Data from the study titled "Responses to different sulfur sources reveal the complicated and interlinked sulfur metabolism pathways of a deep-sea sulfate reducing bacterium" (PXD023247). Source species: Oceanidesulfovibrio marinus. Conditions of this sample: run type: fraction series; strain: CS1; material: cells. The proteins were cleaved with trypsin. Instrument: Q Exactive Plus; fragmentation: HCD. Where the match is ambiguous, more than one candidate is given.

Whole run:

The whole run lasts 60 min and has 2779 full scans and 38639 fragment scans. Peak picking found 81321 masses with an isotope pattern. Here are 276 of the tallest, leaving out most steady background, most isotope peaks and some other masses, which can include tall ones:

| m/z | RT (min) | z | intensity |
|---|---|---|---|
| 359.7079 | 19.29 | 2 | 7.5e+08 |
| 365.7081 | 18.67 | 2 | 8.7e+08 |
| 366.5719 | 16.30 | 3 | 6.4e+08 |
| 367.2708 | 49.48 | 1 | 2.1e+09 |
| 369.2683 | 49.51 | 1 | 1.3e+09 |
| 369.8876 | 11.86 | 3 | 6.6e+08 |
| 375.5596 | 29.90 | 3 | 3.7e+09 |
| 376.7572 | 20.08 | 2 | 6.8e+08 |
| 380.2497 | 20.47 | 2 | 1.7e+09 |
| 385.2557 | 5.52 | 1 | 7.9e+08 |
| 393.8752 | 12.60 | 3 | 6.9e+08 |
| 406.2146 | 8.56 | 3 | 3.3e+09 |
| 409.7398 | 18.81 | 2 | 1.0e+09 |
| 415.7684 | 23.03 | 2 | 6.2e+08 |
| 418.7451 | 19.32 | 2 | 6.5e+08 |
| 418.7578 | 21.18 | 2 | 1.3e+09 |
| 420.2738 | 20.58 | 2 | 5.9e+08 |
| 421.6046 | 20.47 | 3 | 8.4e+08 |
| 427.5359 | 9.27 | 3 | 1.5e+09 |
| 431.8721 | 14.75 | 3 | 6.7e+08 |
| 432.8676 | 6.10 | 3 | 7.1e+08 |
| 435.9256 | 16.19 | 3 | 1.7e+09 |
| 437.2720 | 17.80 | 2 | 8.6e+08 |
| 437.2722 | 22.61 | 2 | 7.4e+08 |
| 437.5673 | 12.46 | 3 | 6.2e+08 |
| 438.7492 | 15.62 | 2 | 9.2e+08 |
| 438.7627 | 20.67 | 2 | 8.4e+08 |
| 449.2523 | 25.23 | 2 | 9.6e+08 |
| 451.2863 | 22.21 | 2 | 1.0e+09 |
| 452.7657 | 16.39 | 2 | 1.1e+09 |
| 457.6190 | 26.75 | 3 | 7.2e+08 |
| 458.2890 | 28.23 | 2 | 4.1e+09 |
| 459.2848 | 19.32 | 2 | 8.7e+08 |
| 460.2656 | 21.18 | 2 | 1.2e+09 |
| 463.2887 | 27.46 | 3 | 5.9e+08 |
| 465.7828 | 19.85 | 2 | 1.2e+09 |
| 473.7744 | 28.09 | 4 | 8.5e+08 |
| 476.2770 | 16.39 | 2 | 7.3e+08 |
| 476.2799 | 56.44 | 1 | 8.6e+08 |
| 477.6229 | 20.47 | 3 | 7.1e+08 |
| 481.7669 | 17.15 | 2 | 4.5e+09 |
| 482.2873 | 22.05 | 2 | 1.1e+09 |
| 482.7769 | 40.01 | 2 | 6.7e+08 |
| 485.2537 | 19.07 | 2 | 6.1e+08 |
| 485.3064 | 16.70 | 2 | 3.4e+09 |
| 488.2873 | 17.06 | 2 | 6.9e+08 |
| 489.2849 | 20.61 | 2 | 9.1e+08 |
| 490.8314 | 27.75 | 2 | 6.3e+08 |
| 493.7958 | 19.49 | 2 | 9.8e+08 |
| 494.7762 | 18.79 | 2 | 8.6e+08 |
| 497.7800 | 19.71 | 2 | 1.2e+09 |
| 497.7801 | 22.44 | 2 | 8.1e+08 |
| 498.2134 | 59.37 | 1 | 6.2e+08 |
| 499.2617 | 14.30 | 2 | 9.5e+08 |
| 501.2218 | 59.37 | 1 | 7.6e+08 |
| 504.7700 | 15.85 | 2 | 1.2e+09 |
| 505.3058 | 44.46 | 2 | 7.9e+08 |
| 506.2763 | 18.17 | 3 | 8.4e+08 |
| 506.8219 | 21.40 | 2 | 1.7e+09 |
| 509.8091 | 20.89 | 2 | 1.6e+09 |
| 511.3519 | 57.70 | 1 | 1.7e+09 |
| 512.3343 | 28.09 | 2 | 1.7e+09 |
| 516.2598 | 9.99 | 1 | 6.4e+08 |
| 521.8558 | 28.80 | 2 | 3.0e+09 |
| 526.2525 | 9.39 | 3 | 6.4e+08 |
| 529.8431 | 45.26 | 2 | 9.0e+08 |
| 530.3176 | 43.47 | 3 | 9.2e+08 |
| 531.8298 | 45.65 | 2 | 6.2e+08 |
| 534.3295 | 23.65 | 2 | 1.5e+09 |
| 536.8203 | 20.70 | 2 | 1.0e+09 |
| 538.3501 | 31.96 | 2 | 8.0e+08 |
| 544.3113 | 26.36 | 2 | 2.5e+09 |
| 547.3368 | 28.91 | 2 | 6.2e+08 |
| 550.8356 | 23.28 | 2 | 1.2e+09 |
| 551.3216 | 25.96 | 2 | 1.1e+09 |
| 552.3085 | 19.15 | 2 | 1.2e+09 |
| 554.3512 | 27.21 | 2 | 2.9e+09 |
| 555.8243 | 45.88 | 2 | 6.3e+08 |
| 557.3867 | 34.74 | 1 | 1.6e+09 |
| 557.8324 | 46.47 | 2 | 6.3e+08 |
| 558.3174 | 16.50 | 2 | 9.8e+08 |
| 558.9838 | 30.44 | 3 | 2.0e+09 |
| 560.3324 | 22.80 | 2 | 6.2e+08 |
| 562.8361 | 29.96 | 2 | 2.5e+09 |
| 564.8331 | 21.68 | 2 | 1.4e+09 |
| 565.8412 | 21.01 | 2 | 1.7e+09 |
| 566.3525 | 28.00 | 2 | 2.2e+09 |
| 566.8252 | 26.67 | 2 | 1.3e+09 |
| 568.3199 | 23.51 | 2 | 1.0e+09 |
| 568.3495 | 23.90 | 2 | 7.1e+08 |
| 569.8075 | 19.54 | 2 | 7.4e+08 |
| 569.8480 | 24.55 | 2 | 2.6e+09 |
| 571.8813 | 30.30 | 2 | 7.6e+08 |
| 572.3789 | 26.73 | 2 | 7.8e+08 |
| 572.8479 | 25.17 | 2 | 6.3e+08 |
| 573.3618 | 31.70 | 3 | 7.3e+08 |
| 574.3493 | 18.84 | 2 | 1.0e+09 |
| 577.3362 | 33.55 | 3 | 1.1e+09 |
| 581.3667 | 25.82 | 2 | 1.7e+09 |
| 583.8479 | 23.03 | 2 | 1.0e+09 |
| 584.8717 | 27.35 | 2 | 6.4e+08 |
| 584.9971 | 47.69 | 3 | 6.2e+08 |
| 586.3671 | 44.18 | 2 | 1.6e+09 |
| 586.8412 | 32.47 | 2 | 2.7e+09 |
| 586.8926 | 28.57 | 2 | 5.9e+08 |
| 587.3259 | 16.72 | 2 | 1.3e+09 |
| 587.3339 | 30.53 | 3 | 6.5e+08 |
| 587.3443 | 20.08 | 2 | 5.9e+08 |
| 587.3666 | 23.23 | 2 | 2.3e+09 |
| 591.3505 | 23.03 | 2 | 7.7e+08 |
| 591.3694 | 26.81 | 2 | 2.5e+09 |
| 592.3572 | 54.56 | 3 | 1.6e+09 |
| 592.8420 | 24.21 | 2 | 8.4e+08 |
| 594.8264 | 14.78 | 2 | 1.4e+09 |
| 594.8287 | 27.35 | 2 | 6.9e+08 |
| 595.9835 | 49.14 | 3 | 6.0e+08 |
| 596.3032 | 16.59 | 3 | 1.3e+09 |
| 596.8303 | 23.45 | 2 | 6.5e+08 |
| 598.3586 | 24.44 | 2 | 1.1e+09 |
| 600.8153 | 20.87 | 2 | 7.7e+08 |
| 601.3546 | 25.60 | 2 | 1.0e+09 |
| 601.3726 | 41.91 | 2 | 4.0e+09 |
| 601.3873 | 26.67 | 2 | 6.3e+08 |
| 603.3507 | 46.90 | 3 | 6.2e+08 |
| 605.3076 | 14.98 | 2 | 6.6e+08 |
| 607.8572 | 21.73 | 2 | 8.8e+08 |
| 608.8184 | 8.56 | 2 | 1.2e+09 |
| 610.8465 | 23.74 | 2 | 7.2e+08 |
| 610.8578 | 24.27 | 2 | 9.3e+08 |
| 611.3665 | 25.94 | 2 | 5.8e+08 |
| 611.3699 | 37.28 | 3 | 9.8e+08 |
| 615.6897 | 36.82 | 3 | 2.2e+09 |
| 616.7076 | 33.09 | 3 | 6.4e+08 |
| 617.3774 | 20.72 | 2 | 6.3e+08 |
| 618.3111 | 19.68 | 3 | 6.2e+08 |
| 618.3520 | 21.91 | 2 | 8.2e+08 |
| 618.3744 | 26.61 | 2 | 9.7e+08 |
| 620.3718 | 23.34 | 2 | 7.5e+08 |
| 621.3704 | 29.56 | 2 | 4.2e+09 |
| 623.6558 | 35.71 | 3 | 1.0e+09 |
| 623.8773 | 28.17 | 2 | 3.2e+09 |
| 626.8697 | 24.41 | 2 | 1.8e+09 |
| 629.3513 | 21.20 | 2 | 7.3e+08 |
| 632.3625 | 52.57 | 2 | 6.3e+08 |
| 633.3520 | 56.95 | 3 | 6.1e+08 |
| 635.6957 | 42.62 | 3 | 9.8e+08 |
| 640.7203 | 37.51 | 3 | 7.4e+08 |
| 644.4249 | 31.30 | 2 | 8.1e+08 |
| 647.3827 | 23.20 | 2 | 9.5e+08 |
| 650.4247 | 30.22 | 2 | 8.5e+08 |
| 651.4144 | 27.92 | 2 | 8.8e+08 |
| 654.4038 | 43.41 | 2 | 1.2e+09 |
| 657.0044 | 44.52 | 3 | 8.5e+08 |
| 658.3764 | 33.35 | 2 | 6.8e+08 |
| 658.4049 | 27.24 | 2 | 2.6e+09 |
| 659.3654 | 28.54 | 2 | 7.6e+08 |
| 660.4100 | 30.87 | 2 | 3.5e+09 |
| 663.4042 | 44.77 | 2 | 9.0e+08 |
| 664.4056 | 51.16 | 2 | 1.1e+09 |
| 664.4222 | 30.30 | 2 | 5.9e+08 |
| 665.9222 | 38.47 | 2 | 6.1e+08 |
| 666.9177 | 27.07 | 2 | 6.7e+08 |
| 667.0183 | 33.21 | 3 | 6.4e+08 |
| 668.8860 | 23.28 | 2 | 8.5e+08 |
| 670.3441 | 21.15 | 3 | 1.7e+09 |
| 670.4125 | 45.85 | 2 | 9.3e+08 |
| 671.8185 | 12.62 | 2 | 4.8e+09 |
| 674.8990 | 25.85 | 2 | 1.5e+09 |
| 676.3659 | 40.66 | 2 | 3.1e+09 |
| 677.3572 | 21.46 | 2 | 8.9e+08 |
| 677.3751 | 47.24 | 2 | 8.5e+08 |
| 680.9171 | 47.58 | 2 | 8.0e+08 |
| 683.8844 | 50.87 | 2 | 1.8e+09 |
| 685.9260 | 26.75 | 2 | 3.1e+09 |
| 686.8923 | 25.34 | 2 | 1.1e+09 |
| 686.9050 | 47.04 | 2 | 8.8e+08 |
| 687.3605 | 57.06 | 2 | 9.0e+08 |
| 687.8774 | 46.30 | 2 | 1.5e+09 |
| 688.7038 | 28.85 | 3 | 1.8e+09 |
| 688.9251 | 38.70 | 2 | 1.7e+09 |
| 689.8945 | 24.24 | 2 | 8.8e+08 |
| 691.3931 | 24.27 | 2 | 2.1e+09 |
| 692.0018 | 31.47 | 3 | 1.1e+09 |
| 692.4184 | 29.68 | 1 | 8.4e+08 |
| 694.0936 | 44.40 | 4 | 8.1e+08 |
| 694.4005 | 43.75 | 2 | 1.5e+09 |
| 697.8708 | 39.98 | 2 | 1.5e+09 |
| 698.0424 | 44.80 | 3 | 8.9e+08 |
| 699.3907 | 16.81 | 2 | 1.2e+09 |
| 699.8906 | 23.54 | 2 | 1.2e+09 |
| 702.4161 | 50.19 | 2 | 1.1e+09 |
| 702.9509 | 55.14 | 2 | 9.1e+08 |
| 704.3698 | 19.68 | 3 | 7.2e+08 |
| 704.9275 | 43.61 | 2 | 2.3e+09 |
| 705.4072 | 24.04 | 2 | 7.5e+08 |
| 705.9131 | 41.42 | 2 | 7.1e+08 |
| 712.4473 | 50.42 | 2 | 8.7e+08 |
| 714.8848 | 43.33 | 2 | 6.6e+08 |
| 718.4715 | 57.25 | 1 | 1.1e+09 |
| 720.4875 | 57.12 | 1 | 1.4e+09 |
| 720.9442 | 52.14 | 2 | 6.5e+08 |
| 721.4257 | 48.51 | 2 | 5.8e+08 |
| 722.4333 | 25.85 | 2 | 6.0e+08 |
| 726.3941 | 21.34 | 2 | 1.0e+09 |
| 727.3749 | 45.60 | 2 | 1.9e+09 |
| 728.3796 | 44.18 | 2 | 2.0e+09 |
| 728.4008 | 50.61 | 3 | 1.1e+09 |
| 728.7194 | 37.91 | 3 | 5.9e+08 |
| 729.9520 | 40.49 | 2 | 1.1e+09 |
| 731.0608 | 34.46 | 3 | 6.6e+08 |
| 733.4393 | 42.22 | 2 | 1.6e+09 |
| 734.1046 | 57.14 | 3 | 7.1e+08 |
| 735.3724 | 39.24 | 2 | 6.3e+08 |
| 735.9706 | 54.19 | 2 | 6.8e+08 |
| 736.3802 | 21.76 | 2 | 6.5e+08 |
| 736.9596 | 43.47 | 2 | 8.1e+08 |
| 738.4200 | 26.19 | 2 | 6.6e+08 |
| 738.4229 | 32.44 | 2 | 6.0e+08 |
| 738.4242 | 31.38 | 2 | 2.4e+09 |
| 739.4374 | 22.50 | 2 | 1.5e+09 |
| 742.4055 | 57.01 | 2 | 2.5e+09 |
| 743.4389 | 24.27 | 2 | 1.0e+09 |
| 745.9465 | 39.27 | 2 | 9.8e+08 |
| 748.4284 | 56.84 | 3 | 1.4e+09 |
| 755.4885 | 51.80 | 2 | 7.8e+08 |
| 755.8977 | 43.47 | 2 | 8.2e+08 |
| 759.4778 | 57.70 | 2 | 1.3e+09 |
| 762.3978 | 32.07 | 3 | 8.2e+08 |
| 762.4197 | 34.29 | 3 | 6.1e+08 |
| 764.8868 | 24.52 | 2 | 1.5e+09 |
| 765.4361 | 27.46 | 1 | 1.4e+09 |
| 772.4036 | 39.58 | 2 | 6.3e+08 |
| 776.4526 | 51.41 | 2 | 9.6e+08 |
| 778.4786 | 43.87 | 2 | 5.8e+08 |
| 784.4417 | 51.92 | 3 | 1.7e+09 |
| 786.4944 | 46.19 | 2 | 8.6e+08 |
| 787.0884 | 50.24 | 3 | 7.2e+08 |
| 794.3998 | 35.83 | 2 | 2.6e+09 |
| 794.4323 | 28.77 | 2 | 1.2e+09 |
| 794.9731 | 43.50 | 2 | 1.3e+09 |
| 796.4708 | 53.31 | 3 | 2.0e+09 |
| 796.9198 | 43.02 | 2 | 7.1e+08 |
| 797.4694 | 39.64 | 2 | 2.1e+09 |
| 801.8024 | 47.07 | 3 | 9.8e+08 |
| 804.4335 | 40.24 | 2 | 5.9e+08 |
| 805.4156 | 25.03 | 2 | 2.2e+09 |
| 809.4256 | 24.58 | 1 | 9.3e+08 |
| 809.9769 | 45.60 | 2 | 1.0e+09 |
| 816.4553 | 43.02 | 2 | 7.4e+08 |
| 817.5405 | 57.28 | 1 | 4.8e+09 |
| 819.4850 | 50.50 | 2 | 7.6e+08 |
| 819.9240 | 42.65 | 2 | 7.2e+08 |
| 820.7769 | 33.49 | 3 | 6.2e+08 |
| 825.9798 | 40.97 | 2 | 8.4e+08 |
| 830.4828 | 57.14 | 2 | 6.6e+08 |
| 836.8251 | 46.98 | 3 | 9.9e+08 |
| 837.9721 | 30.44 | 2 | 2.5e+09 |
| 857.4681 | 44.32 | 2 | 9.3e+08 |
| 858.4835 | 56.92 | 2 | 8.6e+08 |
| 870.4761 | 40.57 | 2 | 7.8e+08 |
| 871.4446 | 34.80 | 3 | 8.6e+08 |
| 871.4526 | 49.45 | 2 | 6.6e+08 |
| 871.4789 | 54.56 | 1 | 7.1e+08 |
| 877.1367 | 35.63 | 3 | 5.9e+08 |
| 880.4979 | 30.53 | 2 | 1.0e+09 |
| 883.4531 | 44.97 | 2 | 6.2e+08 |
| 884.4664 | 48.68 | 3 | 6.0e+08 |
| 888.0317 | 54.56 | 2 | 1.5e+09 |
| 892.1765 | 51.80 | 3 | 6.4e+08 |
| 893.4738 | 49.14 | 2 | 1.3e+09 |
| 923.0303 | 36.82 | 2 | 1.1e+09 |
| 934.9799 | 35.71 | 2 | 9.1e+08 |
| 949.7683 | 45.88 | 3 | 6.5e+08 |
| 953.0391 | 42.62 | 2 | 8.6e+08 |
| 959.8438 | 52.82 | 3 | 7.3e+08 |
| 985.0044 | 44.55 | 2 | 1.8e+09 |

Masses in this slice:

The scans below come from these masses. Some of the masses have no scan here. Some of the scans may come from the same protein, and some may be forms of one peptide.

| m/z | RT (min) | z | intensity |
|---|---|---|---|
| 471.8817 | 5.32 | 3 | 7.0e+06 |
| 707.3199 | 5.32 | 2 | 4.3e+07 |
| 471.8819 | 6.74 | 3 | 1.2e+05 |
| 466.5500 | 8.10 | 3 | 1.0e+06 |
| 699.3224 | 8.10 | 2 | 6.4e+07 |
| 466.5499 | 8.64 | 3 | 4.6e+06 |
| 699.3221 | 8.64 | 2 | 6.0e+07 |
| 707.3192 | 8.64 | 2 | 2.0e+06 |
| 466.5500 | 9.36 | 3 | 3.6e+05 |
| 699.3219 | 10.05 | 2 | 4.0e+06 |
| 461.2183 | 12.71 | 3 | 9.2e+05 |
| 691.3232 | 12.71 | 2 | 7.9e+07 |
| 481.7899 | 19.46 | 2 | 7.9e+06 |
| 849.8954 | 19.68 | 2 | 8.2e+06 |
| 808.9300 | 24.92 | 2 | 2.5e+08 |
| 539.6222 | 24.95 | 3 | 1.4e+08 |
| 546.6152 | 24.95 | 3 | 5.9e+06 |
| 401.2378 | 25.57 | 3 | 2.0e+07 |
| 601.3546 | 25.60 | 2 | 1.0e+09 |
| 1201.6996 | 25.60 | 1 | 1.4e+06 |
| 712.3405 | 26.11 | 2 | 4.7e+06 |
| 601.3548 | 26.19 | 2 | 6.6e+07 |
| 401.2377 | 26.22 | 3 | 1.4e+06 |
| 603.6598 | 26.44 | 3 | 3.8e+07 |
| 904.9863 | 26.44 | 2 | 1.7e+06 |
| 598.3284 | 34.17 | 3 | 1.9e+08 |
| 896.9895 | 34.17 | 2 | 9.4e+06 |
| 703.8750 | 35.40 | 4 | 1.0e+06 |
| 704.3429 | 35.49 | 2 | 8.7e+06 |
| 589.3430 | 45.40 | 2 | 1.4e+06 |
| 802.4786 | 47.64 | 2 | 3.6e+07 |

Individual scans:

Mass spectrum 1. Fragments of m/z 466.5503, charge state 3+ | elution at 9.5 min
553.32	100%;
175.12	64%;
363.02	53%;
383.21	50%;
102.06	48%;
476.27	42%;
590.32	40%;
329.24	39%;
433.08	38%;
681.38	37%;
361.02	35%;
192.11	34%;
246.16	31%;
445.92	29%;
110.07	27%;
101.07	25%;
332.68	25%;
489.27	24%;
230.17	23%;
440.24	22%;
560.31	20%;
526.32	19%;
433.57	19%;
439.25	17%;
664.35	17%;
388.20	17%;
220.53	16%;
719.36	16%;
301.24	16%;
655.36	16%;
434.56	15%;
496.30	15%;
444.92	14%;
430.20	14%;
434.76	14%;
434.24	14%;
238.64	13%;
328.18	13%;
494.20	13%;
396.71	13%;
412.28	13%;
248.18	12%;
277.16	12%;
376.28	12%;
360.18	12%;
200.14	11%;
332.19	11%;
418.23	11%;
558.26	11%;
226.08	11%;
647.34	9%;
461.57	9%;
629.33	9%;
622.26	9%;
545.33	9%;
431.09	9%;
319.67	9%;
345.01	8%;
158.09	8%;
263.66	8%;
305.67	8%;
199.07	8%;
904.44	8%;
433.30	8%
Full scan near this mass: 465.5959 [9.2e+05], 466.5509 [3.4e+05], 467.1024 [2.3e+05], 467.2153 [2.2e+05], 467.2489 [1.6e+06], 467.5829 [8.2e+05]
Possible identities:
1) [+229.1629]-GMAASEQGM[+15.9949]DR [fairly high]
Protein: Uridylate kinase (pyrH, A0ABX6NEZ3)
Annotation: y1 175.12, y4 494.20, y5 622.26, b2 418.23, b3 489.27, b4 560.31, b5 647.34, b7 904.44, y1-NH3 158.09, y4-CH4SO 430.20, y5-CH4SO 558.26, b5-H2O 629.33, Imm-Q 101.07, Imm-E 102.06, cleaved tag 230.17

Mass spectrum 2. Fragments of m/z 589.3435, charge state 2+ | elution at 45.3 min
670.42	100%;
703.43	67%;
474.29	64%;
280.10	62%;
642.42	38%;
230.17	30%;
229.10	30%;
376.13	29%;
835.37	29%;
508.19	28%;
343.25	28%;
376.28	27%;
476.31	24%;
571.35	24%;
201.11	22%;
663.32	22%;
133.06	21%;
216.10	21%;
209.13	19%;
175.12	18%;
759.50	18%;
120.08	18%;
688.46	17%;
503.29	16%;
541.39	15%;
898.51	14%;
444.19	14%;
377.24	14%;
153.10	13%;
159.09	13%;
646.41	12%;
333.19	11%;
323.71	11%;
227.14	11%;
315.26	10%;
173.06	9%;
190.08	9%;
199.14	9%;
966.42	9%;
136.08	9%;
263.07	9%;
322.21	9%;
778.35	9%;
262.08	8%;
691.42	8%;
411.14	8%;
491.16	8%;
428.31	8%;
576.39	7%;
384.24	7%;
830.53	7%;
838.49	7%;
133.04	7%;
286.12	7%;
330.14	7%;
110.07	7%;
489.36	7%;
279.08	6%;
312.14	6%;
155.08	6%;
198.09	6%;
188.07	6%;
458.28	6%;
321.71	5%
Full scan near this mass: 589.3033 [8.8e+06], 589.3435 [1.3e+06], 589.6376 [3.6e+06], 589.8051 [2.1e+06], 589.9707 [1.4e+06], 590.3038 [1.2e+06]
Possible identities:
1) [+229.1629]-VVIFAAGTGN [fairly high]
Protein: Uridylate kinase (pyrH, A0ABX6NEZ3)
Annotation: y1 133.06, y2 190.08, b2 428.31, b3 541.39, b4 688.46, b5 759.50, b6 830.53, y2-NH3 173.06, y4-H2O 330.14, Imm-F 120.08, cleaved tag 230.17

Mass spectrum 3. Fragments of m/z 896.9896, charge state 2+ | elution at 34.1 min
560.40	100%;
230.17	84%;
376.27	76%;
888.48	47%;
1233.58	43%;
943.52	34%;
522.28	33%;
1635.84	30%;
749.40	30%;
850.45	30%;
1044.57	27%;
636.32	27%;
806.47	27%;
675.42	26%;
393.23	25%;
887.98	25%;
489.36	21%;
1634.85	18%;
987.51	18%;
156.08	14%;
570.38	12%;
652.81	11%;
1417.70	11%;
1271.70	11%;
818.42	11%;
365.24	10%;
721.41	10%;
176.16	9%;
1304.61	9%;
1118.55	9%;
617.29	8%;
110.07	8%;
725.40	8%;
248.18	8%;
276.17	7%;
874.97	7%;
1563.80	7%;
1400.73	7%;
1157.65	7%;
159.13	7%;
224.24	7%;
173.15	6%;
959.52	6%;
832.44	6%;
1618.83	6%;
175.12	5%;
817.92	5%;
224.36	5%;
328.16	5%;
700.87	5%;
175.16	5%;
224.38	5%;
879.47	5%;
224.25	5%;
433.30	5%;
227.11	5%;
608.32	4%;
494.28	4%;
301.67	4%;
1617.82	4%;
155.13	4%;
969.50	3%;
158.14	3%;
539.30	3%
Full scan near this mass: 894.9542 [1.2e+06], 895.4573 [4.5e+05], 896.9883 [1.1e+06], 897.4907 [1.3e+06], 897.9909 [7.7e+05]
Possible identities:
1) [+229.1629]-YENLTHMDALK[+229.1629] [high]
Protein: Uridylate kinase (pyrH, A0ABX6NEZ3)
Annotation: y1 376.27, y2 489.36, y3 560.40, y4 675.42, y5 806.47, y6 943.52, y7 1044.57, y8 1157.65, y9 1271.70, y10 1400.73, y10^2+ 700.87, b1 393.23, b2 522.28, b3 636.32, b4 749.40, b5 850.45, b6 987.51, b7 1118.55, b8 1233.58, b8^2+ 617.29, b9 1304.61, b9^2+ 652.81, b10 1417.70, b5-H2O 832.44, b6-H2O 969.50, a1 365.24, a2 494.28, a3 608.32, a4 721.41, a6 959.52, p-H2O^2+ 887.98, p-NH3^2+ 888.48, Imm-H 110.07, cleaved tag 230.17

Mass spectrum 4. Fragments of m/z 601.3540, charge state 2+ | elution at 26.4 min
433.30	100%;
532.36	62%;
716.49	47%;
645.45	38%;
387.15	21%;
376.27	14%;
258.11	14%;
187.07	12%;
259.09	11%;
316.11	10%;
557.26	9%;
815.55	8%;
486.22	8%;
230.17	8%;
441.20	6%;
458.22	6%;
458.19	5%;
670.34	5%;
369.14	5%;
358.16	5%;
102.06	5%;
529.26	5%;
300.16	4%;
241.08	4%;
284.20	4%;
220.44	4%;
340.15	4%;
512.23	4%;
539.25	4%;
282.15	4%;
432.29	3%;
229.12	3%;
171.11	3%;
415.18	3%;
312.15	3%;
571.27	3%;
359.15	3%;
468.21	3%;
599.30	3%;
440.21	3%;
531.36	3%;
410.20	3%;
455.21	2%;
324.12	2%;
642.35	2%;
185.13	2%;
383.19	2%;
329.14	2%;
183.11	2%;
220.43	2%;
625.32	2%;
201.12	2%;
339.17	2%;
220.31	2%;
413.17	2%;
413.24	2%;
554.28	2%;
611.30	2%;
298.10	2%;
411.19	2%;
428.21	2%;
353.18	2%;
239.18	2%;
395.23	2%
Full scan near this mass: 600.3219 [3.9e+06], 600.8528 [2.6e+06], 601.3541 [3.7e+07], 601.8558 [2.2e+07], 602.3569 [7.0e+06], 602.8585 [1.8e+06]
Possible identities:
1) [+42.0106]-SADAAIAAIK[+229.1629] [fairly high]
Protein: Molybdopterin synthase catalytic subunit (DQK91_15015, A0A6P1ZF45)
Annotation: y1 376.27, y6 815.55, b3 316.11, b4 387.15, b5 458.19, b6 571.27, b3-H2O 298.10, b4-H2O 369.14, a1 102.06, a4 359.15, cleaved tag 230.17

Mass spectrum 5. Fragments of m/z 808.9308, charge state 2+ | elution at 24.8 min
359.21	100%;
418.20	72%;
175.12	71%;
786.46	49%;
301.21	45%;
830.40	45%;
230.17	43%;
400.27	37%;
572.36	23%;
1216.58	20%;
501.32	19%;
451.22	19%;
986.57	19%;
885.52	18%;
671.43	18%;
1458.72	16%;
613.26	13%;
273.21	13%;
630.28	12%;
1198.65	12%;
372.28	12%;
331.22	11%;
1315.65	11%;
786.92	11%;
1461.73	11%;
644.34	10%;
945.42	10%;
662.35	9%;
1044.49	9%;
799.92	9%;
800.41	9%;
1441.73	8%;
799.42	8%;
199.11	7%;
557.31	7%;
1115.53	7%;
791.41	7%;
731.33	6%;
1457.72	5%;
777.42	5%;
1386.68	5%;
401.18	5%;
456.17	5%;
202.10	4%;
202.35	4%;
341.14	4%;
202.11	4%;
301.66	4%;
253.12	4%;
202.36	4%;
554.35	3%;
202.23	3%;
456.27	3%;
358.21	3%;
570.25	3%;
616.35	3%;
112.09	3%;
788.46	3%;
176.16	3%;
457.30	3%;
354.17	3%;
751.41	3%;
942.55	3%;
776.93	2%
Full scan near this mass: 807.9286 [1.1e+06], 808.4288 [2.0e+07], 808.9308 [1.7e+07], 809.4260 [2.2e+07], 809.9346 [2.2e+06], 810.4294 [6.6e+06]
Possible identities:
1) [+229.1629]-AVTAVDVTPDQDR with an M+1 precursor [high]
Protein: Molybdopterin synthase catalytic subunit (DQK91_15015, A0A6P1ZF45)
Annotation: y1 175.12, y3 418.20, y5 630.28, y6 731.33, y7 830.40, y8 945.42, y9 1044.49, y10 1115.53, y11 1216.58, y12 1315.65, b1 301.21, b2 400.27, b3 501.32, b4 572.36, b5 671.43, b6 786.46, b7 885.52, b8 986.57, b10 1198.65, b12 1441.73, y3-NH3 401.18, y5-NH3 613.26, b4-H2O 554.35, a1 273.21, a2 372.28, p-H2O^2+ 799.42, p-NH3^2+ 799.92, internal-TP 199.11, internal-PDQ 341.14, internal-PDQD 456.17, Imm-R-NH3 112.09, cleaved tag 230.17

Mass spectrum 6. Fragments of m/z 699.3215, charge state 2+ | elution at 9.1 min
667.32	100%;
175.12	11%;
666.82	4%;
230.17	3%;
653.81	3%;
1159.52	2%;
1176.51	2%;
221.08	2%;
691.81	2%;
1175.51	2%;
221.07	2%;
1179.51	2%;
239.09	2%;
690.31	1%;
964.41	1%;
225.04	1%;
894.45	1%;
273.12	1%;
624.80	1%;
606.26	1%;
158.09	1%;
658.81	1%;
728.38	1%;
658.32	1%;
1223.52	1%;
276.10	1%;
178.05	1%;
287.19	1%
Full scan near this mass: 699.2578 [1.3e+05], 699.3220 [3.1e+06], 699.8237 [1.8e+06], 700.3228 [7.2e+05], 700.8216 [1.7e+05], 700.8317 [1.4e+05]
Possible identities:
1) [+229.1629]-GM[+15.9949]AASEQGMDR [fairly high]
Protein: Uridylate kinase (pyrH, A0ABX6NEZ3)
Annotation: y1 175.12, y5 606.26, y9 964.41, b1 287.19, b10 1223.52, y1-NH3 158.09, y2-NH3 273.12, b6-CH4SO 728.38, b10-CH4SO 1159.52, p-CH4SO^2+ 667.32, p-H2O^2+ 690.31, cleaved tag 230.17

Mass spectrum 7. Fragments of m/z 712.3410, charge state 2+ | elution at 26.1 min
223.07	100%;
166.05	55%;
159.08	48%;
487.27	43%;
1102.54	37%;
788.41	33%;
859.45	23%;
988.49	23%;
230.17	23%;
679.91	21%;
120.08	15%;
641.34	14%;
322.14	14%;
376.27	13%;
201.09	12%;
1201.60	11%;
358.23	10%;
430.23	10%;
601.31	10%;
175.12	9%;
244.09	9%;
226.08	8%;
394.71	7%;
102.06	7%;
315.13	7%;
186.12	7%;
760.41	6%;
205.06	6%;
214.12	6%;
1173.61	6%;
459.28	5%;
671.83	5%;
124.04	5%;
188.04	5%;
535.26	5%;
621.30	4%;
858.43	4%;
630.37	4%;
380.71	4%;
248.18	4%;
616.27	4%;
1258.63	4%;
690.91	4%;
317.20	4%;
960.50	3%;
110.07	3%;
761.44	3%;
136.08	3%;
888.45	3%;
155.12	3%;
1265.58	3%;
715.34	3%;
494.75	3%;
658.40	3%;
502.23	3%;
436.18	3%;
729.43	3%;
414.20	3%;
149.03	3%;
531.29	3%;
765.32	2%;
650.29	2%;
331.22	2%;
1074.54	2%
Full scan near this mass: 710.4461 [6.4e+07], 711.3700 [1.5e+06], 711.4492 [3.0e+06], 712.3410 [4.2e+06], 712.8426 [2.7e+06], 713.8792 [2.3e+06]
Possible identities:
1) [+229.1629]-QEPGFAENVGM[+15.9949] [high]
Protein: Molybdopterin synthase catalytic subunit (DQK91_15015, A0A6P1ZF45)
Annotation: y1 166.05, y2 223.07, y3 322.14, y4 436.18, b1 358.23, b2 487.27, b4 641.34, b5 788.41, b6 859.45, b7 988.49, b8 1102.54, b9 1201.60, b10 1258.63, y2-CH4SO 159.08, y2-H2O 205.06, y7-H2O 765.32, a2 459.28, a7 960.50, a8 1074.54, a9 1173.61, internal-NV-CO 186.12, internal-AE 201.09, internal-NV 214.12, internal-EN-H2O 226.08, internal-EN 244.09, internal-AEN 315.13, internal-AENV 414.20, internal-PGFAE 502.23, internal-PGFAEN 616.27, Imm-E 102.06, Imm-F 120.08, cleaved tag 230.17

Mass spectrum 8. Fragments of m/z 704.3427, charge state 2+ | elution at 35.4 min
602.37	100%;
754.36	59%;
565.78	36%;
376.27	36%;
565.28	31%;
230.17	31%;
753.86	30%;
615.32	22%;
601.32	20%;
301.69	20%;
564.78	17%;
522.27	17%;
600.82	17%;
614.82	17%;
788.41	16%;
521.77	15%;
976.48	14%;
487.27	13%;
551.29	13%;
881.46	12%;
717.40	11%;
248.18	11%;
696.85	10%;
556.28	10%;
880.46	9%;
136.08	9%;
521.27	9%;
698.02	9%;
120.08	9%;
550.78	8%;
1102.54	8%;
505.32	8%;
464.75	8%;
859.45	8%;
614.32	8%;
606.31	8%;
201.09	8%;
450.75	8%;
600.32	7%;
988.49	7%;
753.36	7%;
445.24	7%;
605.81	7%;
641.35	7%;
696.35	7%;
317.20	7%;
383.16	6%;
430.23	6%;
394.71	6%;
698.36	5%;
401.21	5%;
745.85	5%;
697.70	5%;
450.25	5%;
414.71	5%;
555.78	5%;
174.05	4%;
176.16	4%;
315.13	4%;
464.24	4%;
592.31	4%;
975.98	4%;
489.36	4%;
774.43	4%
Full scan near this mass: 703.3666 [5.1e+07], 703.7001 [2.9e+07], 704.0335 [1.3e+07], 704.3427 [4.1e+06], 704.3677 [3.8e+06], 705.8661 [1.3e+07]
Against scan 7, this peptide measures about 16.00 Da lighter. Shared peaks include that scan's b2, b4, b5, b6, b7 and b8.
Possible identities:
1) [+229.1629]-QEPGFAENVGM [medium]
Protein: Molybdopterin synthase catalytic subunit (DQK91_15015, A0A6P1ZF45), if the peptide is right
Annotation: b2 487.27, b4 641.35, b5 788.41, b6 859.45, b7 988.49, b8 1102.54, Imm-F 120.08, cleaved tag 230.17

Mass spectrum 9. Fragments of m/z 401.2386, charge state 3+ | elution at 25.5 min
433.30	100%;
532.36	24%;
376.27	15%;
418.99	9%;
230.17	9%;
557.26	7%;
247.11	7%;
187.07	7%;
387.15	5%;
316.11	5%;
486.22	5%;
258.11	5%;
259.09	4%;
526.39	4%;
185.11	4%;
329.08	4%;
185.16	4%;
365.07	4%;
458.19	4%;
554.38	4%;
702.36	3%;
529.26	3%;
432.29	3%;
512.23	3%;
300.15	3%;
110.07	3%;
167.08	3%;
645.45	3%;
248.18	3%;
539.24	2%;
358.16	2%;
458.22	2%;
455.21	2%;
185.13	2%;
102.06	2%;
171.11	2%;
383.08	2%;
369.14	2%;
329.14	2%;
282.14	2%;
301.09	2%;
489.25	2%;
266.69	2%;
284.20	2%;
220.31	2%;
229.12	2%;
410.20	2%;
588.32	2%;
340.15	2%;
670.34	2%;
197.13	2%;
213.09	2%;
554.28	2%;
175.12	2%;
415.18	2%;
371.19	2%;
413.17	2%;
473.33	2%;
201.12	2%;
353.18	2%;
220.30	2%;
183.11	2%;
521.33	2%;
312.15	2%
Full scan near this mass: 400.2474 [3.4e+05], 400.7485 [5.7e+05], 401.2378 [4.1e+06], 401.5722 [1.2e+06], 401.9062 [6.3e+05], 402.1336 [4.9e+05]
The same neutral mass as scan 4, at another charge. Shared peaks include that scan's b3, b4, b5 and y1.
Possible identities:
1) [+42.0106]-SADAAIAAIK[+229.1629] [fairly high]
Protein: Molybdopterin synthase catalytic subunit (DQK91_15015, A0A6P1ZF45)
Annotation: y1 376.27, b3 316.11, b4 387.15, b5 458.19, b4-H2O 369.14, a1 102.06, cleaved tag 230.17

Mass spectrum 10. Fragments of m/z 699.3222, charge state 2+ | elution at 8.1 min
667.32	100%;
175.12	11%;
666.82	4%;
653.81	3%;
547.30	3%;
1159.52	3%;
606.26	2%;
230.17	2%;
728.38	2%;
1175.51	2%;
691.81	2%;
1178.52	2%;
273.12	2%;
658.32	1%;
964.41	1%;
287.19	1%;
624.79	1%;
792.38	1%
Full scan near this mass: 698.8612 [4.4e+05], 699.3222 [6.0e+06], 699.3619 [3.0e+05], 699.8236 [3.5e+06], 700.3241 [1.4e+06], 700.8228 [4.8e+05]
The same precursor as scan 6. Recurring here: that scan's b1, y1, y5 and y9.
Possible identities:
1) [+229.1629]-GM[+15.9949]AASEQGMDR [fairly high]
Protein: Uridylate kinase (pyrH, A0ABX6NEZ3)
Annotation: y1 175.12, y5 606.26, y9 964.41, b1 287.19, b6 792.38, y2-NH3 273.12, b6-CH4SO 728.38, b10-CH4SO 1159.52, p-CH4SO^2+ 667.32, cleaved tag 230.17

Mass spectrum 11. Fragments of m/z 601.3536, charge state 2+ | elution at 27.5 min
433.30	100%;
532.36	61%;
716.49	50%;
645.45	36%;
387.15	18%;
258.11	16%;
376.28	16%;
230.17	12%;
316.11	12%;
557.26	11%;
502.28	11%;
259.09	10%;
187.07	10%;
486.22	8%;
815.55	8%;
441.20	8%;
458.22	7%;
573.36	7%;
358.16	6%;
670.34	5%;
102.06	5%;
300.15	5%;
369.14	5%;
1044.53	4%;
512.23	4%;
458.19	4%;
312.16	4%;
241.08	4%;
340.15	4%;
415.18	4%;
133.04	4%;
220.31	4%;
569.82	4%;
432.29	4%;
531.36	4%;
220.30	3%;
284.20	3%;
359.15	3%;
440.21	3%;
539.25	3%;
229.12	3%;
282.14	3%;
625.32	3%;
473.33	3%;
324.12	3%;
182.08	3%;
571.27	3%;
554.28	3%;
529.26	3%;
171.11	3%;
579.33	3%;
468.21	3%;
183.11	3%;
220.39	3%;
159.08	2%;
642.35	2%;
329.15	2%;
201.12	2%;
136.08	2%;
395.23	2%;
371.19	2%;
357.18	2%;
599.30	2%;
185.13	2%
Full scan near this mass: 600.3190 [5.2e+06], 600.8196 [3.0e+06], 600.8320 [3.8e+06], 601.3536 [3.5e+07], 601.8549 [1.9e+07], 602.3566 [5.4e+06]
Same precursor as scan 4. The peaks in common include that scan's b3, b4, b5, b6, y1 and y6.
Possible identities:
1) [+42.0106]-SADAAIAAIK[+229.1629] [fairly high]
Protein: Molybdopterin synthase catalytic subunit (DQK91_15015, A0A6P1ZF45)
Annotation: y1 376.28, y6 815.55, b3 316.11, b4 387.15, b5 458.19, b6 571.27, b4-H2O 369.14, a1 102.06, a4 359.15, cleaved tag 230.17

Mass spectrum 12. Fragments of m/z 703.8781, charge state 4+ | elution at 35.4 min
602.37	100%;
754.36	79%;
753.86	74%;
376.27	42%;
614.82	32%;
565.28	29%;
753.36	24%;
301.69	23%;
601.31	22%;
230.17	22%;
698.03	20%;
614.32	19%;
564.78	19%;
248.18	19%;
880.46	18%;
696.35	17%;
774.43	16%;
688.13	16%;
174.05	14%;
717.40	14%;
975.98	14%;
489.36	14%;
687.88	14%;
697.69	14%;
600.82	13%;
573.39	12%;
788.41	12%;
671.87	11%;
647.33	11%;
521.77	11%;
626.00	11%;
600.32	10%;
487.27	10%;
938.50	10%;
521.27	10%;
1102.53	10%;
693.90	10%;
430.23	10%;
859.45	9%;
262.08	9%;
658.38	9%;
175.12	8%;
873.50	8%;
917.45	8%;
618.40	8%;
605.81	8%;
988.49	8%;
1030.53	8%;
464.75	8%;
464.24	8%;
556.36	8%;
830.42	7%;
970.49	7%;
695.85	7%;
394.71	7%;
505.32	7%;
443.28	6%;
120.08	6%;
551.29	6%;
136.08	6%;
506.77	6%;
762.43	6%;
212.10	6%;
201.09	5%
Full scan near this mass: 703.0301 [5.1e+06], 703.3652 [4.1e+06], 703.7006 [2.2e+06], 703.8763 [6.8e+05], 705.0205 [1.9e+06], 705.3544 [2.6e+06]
Possible identities:
1) [+229.1629]-QEPGFAENVGMILVHN[+0.9840]GVVRATSR with an M+1 precursor [medium]
2) [+229.1629]-QEPGFAENVGMILVHNGVVRATSR with an M+2 precursor [very low]
A deamidated peptide is hard to tell from a heavier isotope of the unmodified one.
Protein: Molybdopterin synthase catalytic subunit (DQK91_15015, A0A6P1ZF45), if the peptide is right
Annotation for the first candidate: y1 175.12, y23^4+ 614.32, b2 487.27, b5 788.41, b6 859.45, b7 988.49, b8 1102.53, Imm-F 120.08, cleaved tag 230.17

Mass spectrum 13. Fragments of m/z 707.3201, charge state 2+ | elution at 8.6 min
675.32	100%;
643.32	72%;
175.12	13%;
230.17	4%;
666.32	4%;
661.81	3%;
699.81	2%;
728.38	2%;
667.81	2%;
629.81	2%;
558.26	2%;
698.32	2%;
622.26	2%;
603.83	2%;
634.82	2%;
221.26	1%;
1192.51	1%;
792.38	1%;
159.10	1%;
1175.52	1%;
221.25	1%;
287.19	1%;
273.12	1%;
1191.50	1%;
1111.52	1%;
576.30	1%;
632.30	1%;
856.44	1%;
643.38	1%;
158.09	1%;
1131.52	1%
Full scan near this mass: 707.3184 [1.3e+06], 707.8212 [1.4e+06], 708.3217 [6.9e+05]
Relative to scan 10, the neutral mass is about 16.00 Da heavier. The peaks in common include that scan's b1, b6 and y1. Moved by the same mass: scan 10's y5 to 622.26.
Possible identities:
1) [+229.1629]-GM[+15.9949]AASEQGM[+15.9949]DR [fairly high]
Protein: Uridylate kinase (pyrH, A0ABX6NEZ3)
Annotation: y1 175.12, y5 622.26, b1 287.19, b4 576.30, b6 792.38, y1-NH3 158.09, y2-NH3 273.12, y5-CH4SO 558.26, b6-CH4SO 728.38, b7-CH4SO 856.44, b10-CH4SO 1175.52, p-CH4SO^2+ 675.32, p-H2O^2+ 698.32, cleaved tag 230.17

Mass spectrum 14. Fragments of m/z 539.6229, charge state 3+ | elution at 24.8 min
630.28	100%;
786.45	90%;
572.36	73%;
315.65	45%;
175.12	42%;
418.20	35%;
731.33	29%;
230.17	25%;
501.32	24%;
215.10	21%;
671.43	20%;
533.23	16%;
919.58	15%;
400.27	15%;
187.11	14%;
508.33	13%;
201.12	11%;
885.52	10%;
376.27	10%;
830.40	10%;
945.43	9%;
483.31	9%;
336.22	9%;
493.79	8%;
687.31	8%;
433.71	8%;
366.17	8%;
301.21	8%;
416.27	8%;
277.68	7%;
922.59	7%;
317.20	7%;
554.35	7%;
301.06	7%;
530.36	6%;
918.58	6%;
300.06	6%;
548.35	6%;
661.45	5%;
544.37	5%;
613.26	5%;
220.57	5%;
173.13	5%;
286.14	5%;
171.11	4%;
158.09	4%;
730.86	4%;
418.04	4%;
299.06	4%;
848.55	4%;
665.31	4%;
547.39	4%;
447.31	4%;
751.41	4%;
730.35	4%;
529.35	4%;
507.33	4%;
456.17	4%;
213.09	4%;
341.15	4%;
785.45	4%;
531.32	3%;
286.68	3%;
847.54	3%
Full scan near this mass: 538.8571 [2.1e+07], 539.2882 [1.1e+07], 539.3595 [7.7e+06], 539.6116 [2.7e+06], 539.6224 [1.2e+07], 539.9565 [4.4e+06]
Possible identities:
1) [+229.1629]-AVTAVDVTPDQDR with an M+1 precursor [high]
Protein: Molybdopterin synthase catalytic subunit (DQK91_15015, A0A6P1ZF45)
Annotation: y1 175.12, y3 418.20, y4 533.23, y5 630.28, y5^2+ 315.65, y6 731.33, y6^2+ 366.17, y7 830.40, y8 945.43, b1 301.21, b2 400.27, b3 501.32, b4 572.36, b5 671.43, b6 786.45, b7 885.52, y1-NH3 158.09, y5-NH3 613.26, b3-H2O 483.31, b4-H2O 554.35, a4 544.37, internal-AV 171.11, internal-VT-CO 173.13, internal-VD-CO 187.11, internal-VT 201.12, internal-PD 213.09, internal-VD 215.10, internal-AVD 286.14, internal-PDQ 341.15, internal-PDQD 456.17, cleaved tag 230.17

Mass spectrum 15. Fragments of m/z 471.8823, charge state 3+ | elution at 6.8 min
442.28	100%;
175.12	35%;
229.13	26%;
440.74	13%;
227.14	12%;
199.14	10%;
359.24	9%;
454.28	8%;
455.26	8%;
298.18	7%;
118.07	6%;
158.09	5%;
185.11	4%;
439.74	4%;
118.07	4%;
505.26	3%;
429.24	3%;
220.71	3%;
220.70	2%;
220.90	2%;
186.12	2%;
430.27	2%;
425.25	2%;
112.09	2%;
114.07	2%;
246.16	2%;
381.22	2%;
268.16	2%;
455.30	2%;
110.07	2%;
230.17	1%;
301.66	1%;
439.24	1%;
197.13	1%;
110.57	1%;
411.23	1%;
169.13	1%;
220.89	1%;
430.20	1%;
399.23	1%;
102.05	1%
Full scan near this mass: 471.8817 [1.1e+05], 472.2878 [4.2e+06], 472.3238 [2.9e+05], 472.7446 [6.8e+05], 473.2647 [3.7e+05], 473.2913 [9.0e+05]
Possible identities:
1) [+229.1629]-GM[+15.9949]AASEQGM[+15.9949]DR [low]
Protein: Uridylate kinase (pyrH, A0ABX6NEZ3), if the peptide is right
Annotation: y1 175.12, b3 505.26, y1-NH3 158.09, y4-CH4SO 430.20, Imm-E 102.05, Imm-R-NH3 112.09, cleaved tag 230.17

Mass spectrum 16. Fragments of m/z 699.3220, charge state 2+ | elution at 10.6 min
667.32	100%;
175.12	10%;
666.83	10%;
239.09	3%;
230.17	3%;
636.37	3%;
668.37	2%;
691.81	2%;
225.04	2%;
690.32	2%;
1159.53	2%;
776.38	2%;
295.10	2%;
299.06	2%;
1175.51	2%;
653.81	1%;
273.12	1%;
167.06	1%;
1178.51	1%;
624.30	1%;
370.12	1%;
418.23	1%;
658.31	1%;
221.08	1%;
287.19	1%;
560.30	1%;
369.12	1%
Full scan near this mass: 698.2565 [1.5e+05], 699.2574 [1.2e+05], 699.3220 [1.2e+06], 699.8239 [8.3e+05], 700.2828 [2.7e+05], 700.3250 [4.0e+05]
Same neutral mass as scan 1, at another charge. The peaks in common include that scan's b2, b4 and y1.
Possible identities:
1) [+229.1629]-GMAASEQGM[+15.9949]DR [fairly high]
Protein: Uridylate kinase (pyrH, A0ABX6NEZ3)
Annotation: y1 175.12, b1 287.19, b2 418.23, b4 560.30, b6 776.38, y2-NH3 273.12, b10-CH4SO 1159.53, p-CH4SO^2+ 667.32, p-H2O^2+ 690.32, cleaved tag 230.17

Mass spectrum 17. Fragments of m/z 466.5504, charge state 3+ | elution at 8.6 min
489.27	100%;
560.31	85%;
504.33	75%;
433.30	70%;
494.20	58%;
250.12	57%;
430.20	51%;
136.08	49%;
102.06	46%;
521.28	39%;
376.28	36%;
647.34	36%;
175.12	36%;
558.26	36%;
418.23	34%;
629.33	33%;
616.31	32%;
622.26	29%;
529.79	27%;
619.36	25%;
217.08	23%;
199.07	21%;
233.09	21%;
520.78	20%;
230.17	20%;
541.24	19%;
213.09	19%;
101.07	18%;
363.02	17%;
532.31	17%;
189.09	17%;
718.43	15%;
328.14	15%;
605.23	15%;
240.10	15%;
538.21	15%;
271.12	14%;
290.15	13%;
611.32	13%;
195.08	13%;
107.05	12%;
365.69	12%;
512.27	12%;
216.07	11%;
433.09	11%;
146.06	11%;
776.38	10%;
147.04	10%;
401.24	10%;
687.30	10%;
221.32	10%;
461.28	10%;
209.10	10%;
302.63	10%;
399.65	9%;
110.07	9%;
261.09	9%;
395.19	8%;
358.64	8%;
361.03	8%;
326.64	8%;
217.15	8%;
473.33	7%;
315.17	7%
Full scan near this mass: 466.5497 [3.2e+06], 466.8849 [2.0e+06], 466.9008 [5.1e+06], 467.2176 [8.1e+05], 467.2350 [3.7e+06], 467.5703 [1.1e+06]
The same neutral mass as scan 16, at another charge, but 2 min earlier. Recurring here: that scan's b2, b4, b6 and y1.
Possible identities:
1) [+229.1629]-GMAASEQGM[+15.9949]DR [high]
Protein: Uridylate kinase (pyrH, A0ABX6NEZ3)
Annotation: y1 175.12, y2 290.15, y4 494.20, y5 622.26, b2 418.23, b3 489.27, b4 560.31, b5 647.34, b6 776.38, y4-CH4SO 430.20, y5-CH4SO 558.26, y5-NH3 605.23, y5-H2O^2+ 302.63, y6-CH4SO 687.30, b5-H2O 629.33, a3 461.28, a4 532.31, Imm-Q 101.07, Imm-E 102.06, cleaved tag 230.17

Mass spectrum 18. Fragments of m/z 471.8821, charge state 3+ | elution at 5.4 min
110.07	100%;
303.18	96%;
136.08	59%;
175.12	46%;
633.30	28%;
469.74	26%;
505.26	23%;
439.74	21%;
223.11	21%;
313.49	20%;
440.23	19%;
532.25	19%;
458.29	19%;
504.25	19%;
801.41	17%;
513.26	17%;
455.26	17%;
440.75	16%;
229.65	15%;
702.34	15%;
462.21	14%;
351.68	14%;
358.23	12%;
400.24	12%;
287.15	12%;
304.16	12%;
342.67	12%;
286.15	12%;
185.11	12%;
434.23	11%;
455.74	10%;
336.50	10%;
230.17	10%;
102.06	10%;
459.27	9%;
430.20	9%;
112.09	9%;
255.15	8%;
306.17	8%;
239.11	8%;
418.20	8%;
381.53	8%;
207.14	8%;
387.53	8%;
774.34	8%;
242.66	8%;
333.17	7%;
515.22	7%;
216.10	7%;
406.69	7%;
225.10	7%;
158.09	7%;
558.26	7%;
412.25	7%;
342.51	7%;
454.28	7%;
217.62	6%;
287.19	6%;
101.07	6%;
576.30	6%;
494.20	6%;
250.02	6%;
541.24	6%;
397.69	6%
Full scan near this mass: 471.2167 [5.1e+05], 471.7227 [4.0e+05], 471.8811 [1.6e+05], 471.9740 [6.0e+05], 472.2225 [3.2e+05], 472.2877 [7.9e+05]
Same neutral mass as scan 13, at another charge, but 3 min earlier. Recurring here: that scan's b1, b4 and y1.
Possible identities:
1) [+229.1629]-GM[+15.9949]AASEQGM[+15.9949]DR [fairly high]
Protein: Uridylate kinase (pyrH, A0ABX6NEZ3)
Annotation: y1 175.12, y4 494.20, b1 287.19, b2 434.23, b3 505.26, b4 576.30, y1-NH3 158.09, y4-CH4SO 430.20, y5-CH4SO 558.26, y7-CH4SO 774.34, Imm-Q 101.07, Imm-E 102.06, Imm-R-NH3 112.09, cleaved tag 230.17

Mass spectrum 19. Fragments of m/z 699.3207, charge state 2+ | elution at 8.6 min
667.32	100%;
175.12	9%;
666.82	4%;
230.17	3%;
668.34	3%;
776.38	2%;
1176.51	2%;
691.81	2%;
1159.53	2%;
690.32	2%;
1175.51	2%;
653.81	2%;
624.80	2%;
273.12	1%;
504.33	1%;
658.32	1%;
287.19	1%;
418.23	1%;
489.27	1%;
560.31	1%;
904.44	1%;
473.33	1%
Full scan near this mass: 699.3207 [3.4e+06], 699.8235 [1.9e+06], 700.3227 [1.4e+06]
The same neutral mass as scan 1, at another charge. Recurring here: that scan's b2, b3, b4, b7 and y1.
Possible identities:
1) [+229.1629]-GMAASEQGM[+15.9949]DR [fairly high]
Protein: Uridylate kinase (pyrH, A0ABX6NEZ3)
Annotation: y1 175.12, b1 287.19, b2 418.23, b3 489.27, b4 560.31, b6 776.38, b7 904.44, y2-NH3 273.12, b10-CH4SO 1159.53, p-CH4SO^2+ 667.32, p-H2O^2+ 690.32, cleaved tag 230.17

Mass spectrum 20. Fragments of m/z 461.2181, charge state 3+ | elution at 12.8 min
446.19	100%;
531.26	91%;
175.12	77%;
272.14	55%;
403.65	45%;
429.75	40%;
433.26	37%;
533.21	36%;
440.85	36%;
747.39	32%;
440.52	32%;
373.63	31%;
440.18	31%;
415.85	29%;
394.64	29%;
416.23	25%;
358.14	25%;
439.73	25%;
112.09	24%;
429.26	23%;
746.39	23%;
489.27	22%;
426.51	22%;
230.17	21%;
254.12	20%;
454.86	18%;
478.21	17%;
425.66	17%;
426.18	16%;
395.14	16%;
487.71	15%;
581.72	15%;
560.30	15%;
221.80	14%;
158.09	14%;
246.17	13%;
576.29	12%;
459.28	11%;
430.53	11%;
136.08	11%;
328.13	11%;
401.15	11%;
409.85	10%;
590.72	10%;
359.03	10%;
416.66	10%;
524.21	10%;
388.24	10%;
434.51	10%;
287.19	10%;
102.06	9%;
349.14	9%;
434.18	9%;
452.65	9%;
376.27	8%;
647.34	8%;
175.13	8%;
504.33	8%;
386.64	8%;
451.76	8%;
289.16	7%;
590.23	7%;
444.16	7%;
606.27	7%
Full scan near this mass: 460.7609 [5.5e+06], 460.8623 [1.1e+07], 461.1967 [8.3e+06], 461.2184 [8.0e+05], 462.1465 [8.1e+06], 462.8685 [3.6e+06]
Relative to scan 19, the neutral mass is about 15.99 Da lighter. The peaks in common include scan 19's b1, b3, b4 and y1.
Possible identities:
1) [+229.1629]-GMAASEQGMDR [high]
Protein: Uridylate kinase (pyrH, A0ABX6NEZ3)
Annotation: y1 175.12, y4 478.21, y5 606.27, b1 287.19, b3 489.27, b4 560.30, b5 647.34, y1-NH3 158.09, y2-H2O 272.14, Imm-E 102.06, Imm-R-NH3 112.09, cleaved tag 230.17

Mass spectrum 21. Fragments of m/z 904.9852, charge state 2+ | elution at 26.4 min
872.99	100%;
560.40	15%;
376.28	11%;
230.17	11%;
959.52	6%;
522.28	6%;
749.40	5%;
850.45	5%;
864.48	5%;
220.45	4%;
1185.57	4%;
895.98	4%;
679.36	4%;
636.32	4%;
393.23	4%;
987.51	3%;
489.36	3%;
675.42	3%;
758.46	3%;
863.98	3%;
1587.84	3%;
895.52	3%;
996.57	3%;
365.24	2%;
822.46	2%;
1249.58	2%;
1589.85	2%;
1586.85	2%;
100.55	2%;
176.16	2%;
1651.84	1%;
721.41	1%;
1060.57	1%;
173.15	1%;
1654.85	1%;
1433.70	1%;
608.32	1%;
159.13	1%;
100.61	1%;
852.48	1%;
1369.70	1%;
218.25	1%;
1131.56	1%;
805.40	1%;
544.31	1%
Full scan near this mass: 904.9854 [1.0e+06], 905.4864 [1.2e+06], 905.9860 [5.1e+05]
Relative to scan 3, the neutral mass is about 15.99 Da heavier. Shared peaks include that scan's b3, b4, b5, b6, y1, y2, y3 and y4. Moved by the same mass: scan 3's b8 to 1249.58, b10 to 1433.70, y5 to 822.46, y6 to 959.52, y7 to 1060.57.
Possible identities:
1) [+229.1629]-YENLTHM[+15.9949]DALK[+229.1629] [high]
Protein: Uridylate kinase (pyrH, A0ABX6NEZ3)
Annotation: y1 376.28, y2 489.36, y3 560.40, y4 675.42, y5 822.46, y6 959.52, y7 1060.57, b1 393.23, b2 522.28, b3 636.32, b4 749.40, b5 850.45, b6 987.51, b8 1249.58, b10 1433.70, y5-CH4SO 758.46, y6-CH4SO 895.52, y7-CH4SO 996.57, b8-CH4SO 1185.57, b10-CH4SO 1369.70, a1 365.24, a3 608.32, a4 721.41, p-CH4SO^2+ 872.99, p-H2O^2+ 895.98, cleaved tag 230.17

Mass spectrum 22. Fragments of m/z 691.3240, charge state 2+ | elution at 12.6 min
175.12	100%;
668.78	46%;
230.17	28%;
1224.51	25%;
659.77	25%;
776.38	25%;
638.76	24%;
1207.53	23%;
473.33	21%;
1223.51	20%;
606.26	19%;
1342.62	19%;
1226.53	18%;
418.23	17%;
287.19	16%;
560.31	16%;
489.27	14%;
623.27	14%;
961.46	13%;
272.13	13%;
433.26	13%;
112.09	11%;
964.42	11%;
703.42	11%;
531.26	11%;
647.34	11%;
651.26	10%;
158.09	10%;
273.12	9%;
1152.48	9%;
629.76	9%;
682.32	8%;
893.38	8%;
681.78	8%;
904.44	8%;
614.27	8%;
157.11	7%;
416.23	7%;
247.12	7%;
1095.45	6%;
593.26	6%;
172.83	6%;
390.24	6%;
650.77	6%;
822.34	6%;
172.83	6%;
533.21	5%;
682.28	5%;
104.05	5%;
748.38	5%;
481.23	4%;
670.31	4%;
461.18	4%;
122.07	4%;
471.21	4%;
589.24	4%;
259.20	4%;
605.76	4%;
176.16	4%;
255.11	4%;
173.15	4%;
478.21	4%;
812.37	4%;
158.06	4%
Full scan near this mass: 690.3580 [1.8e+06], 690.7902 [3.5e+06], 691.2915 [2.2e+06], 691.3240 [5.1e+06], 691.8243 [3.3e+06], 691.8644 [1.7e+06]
Same neutral mass as scan 20, at another charge and at about the same time. The peaks in common include that scan's b1, b3, b4, b5, y1, y4 and y5.
Possible identities:
1) [+229.1629]-GMAASEQGMDR [high]
Protein: Uridylate kinase (pyrH, A0ABX6NEZ3)
Annotation: y1 175.12, y4 478.21, y5 606.26, y7 822.34, y8 893.38, y9 964.42, y10 1095.45, b1 287.19, b2 418.23, b3 489.27, b4 560.31, b5 647.34, b6 776.38, b7 904.44, b8 961.46, b10 1207.53, y1-H2O 157.11, y1-NH3 158.09, y2-H2O 272.13, y2-NH3 273.12, y4-NH3 461.18, y5-NH3 589.24, a1 259.20, a2 390.24, a6 748.38, p-H2O^2+ 682.32, Imm-M 104.05, Imm-R-NH3 112.09, cleaved tag 230.17

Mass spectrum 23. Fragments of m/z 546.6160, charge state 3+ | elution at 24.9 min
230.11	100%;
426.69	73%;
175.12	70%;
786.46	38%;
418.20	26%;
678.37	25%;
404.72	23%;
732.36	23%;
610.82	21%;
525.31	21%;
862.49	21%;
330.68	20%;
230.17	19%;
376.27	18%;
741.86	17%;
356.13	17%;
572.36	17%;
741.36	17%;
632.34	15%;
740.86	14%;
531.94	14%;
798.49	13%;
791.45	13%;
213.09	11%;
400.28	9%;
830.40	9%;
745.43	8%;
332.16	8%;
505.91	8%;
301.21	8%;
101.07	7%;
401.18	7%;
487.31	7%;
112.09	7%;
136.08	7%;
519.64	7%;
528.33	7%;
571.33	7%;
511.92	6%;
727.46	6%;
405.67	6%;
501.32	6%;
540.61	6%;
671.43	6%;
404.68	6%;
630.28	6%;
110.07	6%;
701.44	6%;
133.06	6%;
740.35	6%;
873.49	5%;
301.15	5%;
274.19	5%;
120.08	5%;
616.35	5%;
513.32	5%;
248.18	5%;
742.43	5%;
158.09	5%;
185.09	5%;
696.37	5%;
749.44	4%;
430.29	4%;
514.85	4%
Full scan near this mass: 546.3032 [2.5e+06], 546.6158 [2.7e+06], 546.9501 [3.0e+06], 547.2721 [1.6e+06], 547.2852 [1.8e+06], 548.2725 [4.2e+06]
Possible identities:
1) [+229.1629]-AVTAVDVTPDQDR with a sodium ion in place of a proton (+21.982 Da); the site is not settled [fairly high]
Protein: Molybdopterin synthase catalytic subunit (DQK91_15015, A0A6P1ZF45)
Annotation: y1 175.12, y3 418.20, y5 630.28, y7 830.40, b1 301.21, b2 400.28, b3 501.32, b4 572.36, b5 671.43, y1-NH3 158.09, y3-NH3 401.18, p-H2O^3+ 540.61, Imm-Q 101.07, Imm-R-NH3 112.09, cleaved tag 230.17

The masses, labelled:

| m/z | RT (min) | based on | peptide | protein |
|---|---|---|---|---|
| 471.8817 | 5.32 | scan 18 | [+229.1629]-GM[+15.9949]AASEQGM[+15.9949]DR | pyrH |
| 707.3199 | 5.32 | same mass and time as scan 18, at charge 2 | [+229.1629]-GM[+15.9949]AASEQGM[+15.9949]DR | pyrH |
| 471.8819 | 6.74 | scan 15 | [+229.1629]-GM[+15.9949]AASEQGM[+15.9949]DR (uncertain) | pyrH, if the peptide is right |
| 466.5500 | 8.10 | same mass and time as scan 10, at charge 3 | [+229.1629]-GM[+15.9949]AASEQGMDR | pyrH |
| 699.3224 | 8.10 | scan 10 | [+229.1629]-GM[+15.9949]AASEQGMDR | pyrH |
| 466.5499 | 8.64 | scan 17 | [+229.1629]-GMAASEQGM[+15.9949]DR | pyrH |
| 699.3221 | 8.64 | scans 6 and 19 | [+229.1629]-GMAASEQGM[+15.9949]DR | pyrH |
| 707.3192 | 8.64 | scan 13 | [+229.1629]-GM[+15.9949]AASEQGM[+15.9949]DR | pyrH |
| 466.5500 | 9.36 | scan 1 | [+229.1629]-GMAASEQGM[+15.9949]DR | pyrH |
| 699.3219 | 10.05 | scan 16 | [+229.1629]-GMAASEQGM[+15.9949]DR | pyrH |
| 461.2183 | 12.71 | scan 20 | [+229.1629]-GMAASEQGMDR | pyrH |
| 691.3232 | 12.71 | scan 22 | [+229.1629]-GMAASEQGMDR | pyrH |
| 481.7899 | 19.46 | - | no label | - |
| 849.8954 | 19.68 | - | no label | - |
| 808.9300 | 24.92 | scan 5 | [+229.1629]-AVTAVDVTPDQDR with an M+1 precursor | Molybdopterin synthase catalytic subunit (A0A6P1ZF45) |
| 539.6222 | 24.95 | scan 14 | [+229.1629]-AVTAVDVTPDQDR with an M+1 precursor | Molybdopterin synthase catalytic subunit (A0A6P1ZF45) |
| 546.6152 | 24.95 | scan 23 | [+229.1629]-AVTAVDVTPDQDR + a sodium ion in place of a proton (+21.982 Da) (site open) | Molybdopterin synthase catalytic subunit (A0A6P1ZF45) |
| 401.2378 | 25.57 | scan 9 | [+42.0106]-SADAAIAAIK[+229.1629] | Molybdopterin synthase catalytic subunit (A0A6P1ZF45) |
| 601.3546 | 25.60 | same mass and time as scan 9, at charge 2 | [+42.0106]-SADAAIAAIK[+229.1629] | Molybdopterin synthase catalytic subunit (A0A6P1ZF45) |
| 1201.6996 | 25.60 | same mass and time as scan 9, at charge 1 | [+42.0106]-SADAAIAAIK[+229.1629] | Molybdopterin synthase catalytic subunit (A0A6P1ZF45) |
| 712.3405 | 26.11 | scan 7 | [+229.1629]-QEPGFAENVGM[+15.9949] | Molybdopterin synthase catalytic subunit (A0A6P1ZF45) |
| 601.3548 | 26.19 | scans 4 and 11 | [+42.0106]-SADAAIAAIK[+229.1629] | Molybdopterin synthase catalytic subunit (A0A6P1ZF45) |
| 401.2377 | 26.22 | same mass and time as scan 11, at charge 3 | [+42.0106]-SADAAIAAIK[+229.1629] | Molybdopterin synthase catalytic subunit (A0A6P1ZF45) |
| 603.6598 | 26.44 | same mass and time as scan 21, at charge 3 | [+229.1629]-YENLTHM[+15.9949]DALK[+229.1629] | pyrH |
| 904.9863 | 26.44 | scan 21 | [+229.1629]-YENLTHM[+15.9949]DALK[+229.1629] | pyrH |
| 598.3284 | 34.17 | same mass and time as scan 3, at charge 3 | [+229.1629]-YENLTHMDALK[+229.1629] | pyrH |
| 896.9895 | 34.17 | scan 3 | [+229.1629]-YENLTHMDALK[+229.1629] | pyrH |
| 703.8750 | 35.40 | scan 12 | [+229.1629]-QEPGFAENVGMILVHN[+0.9840]GVVRATSR with an M+1 precursor (uncertain) | Molybdopterin synthase catalytic subunit (A0A6P1ZF45), if the peptide is right |
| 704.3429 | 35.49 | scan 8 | [+229.1629]-QEPGFAENVGM (uncertain) | Molybdopterin synthase catalytic subunit (A0A6P1ZF45), if the peptide is right |
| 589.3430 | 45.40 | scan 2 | [+229.1629]-VVIFAAGTGN | pyrH |
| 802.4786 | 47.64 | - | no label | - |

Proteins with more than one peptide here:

- Scans 1, 2, 3, 6, 10, 13, 16, 17, 18, 19, 20, 21 and 22: 3 peptides of Uridylate kinase (pyrH, A0ABX6NEZ3). These scans cover residues 60-70, 128-137 and 181-191 of its 239 residues. Scan 15 may belong here too.
- Scans 4, 5, 7, 9, 11, 14 and 23: 3 peptides of Molybdopterin synthase catalytic subunit (DQK91_15015, A0A6P1ZF45). These scans cover residues 2-22 and 40-52 of its 121 residues. Scans 8 and 12 may belong here too.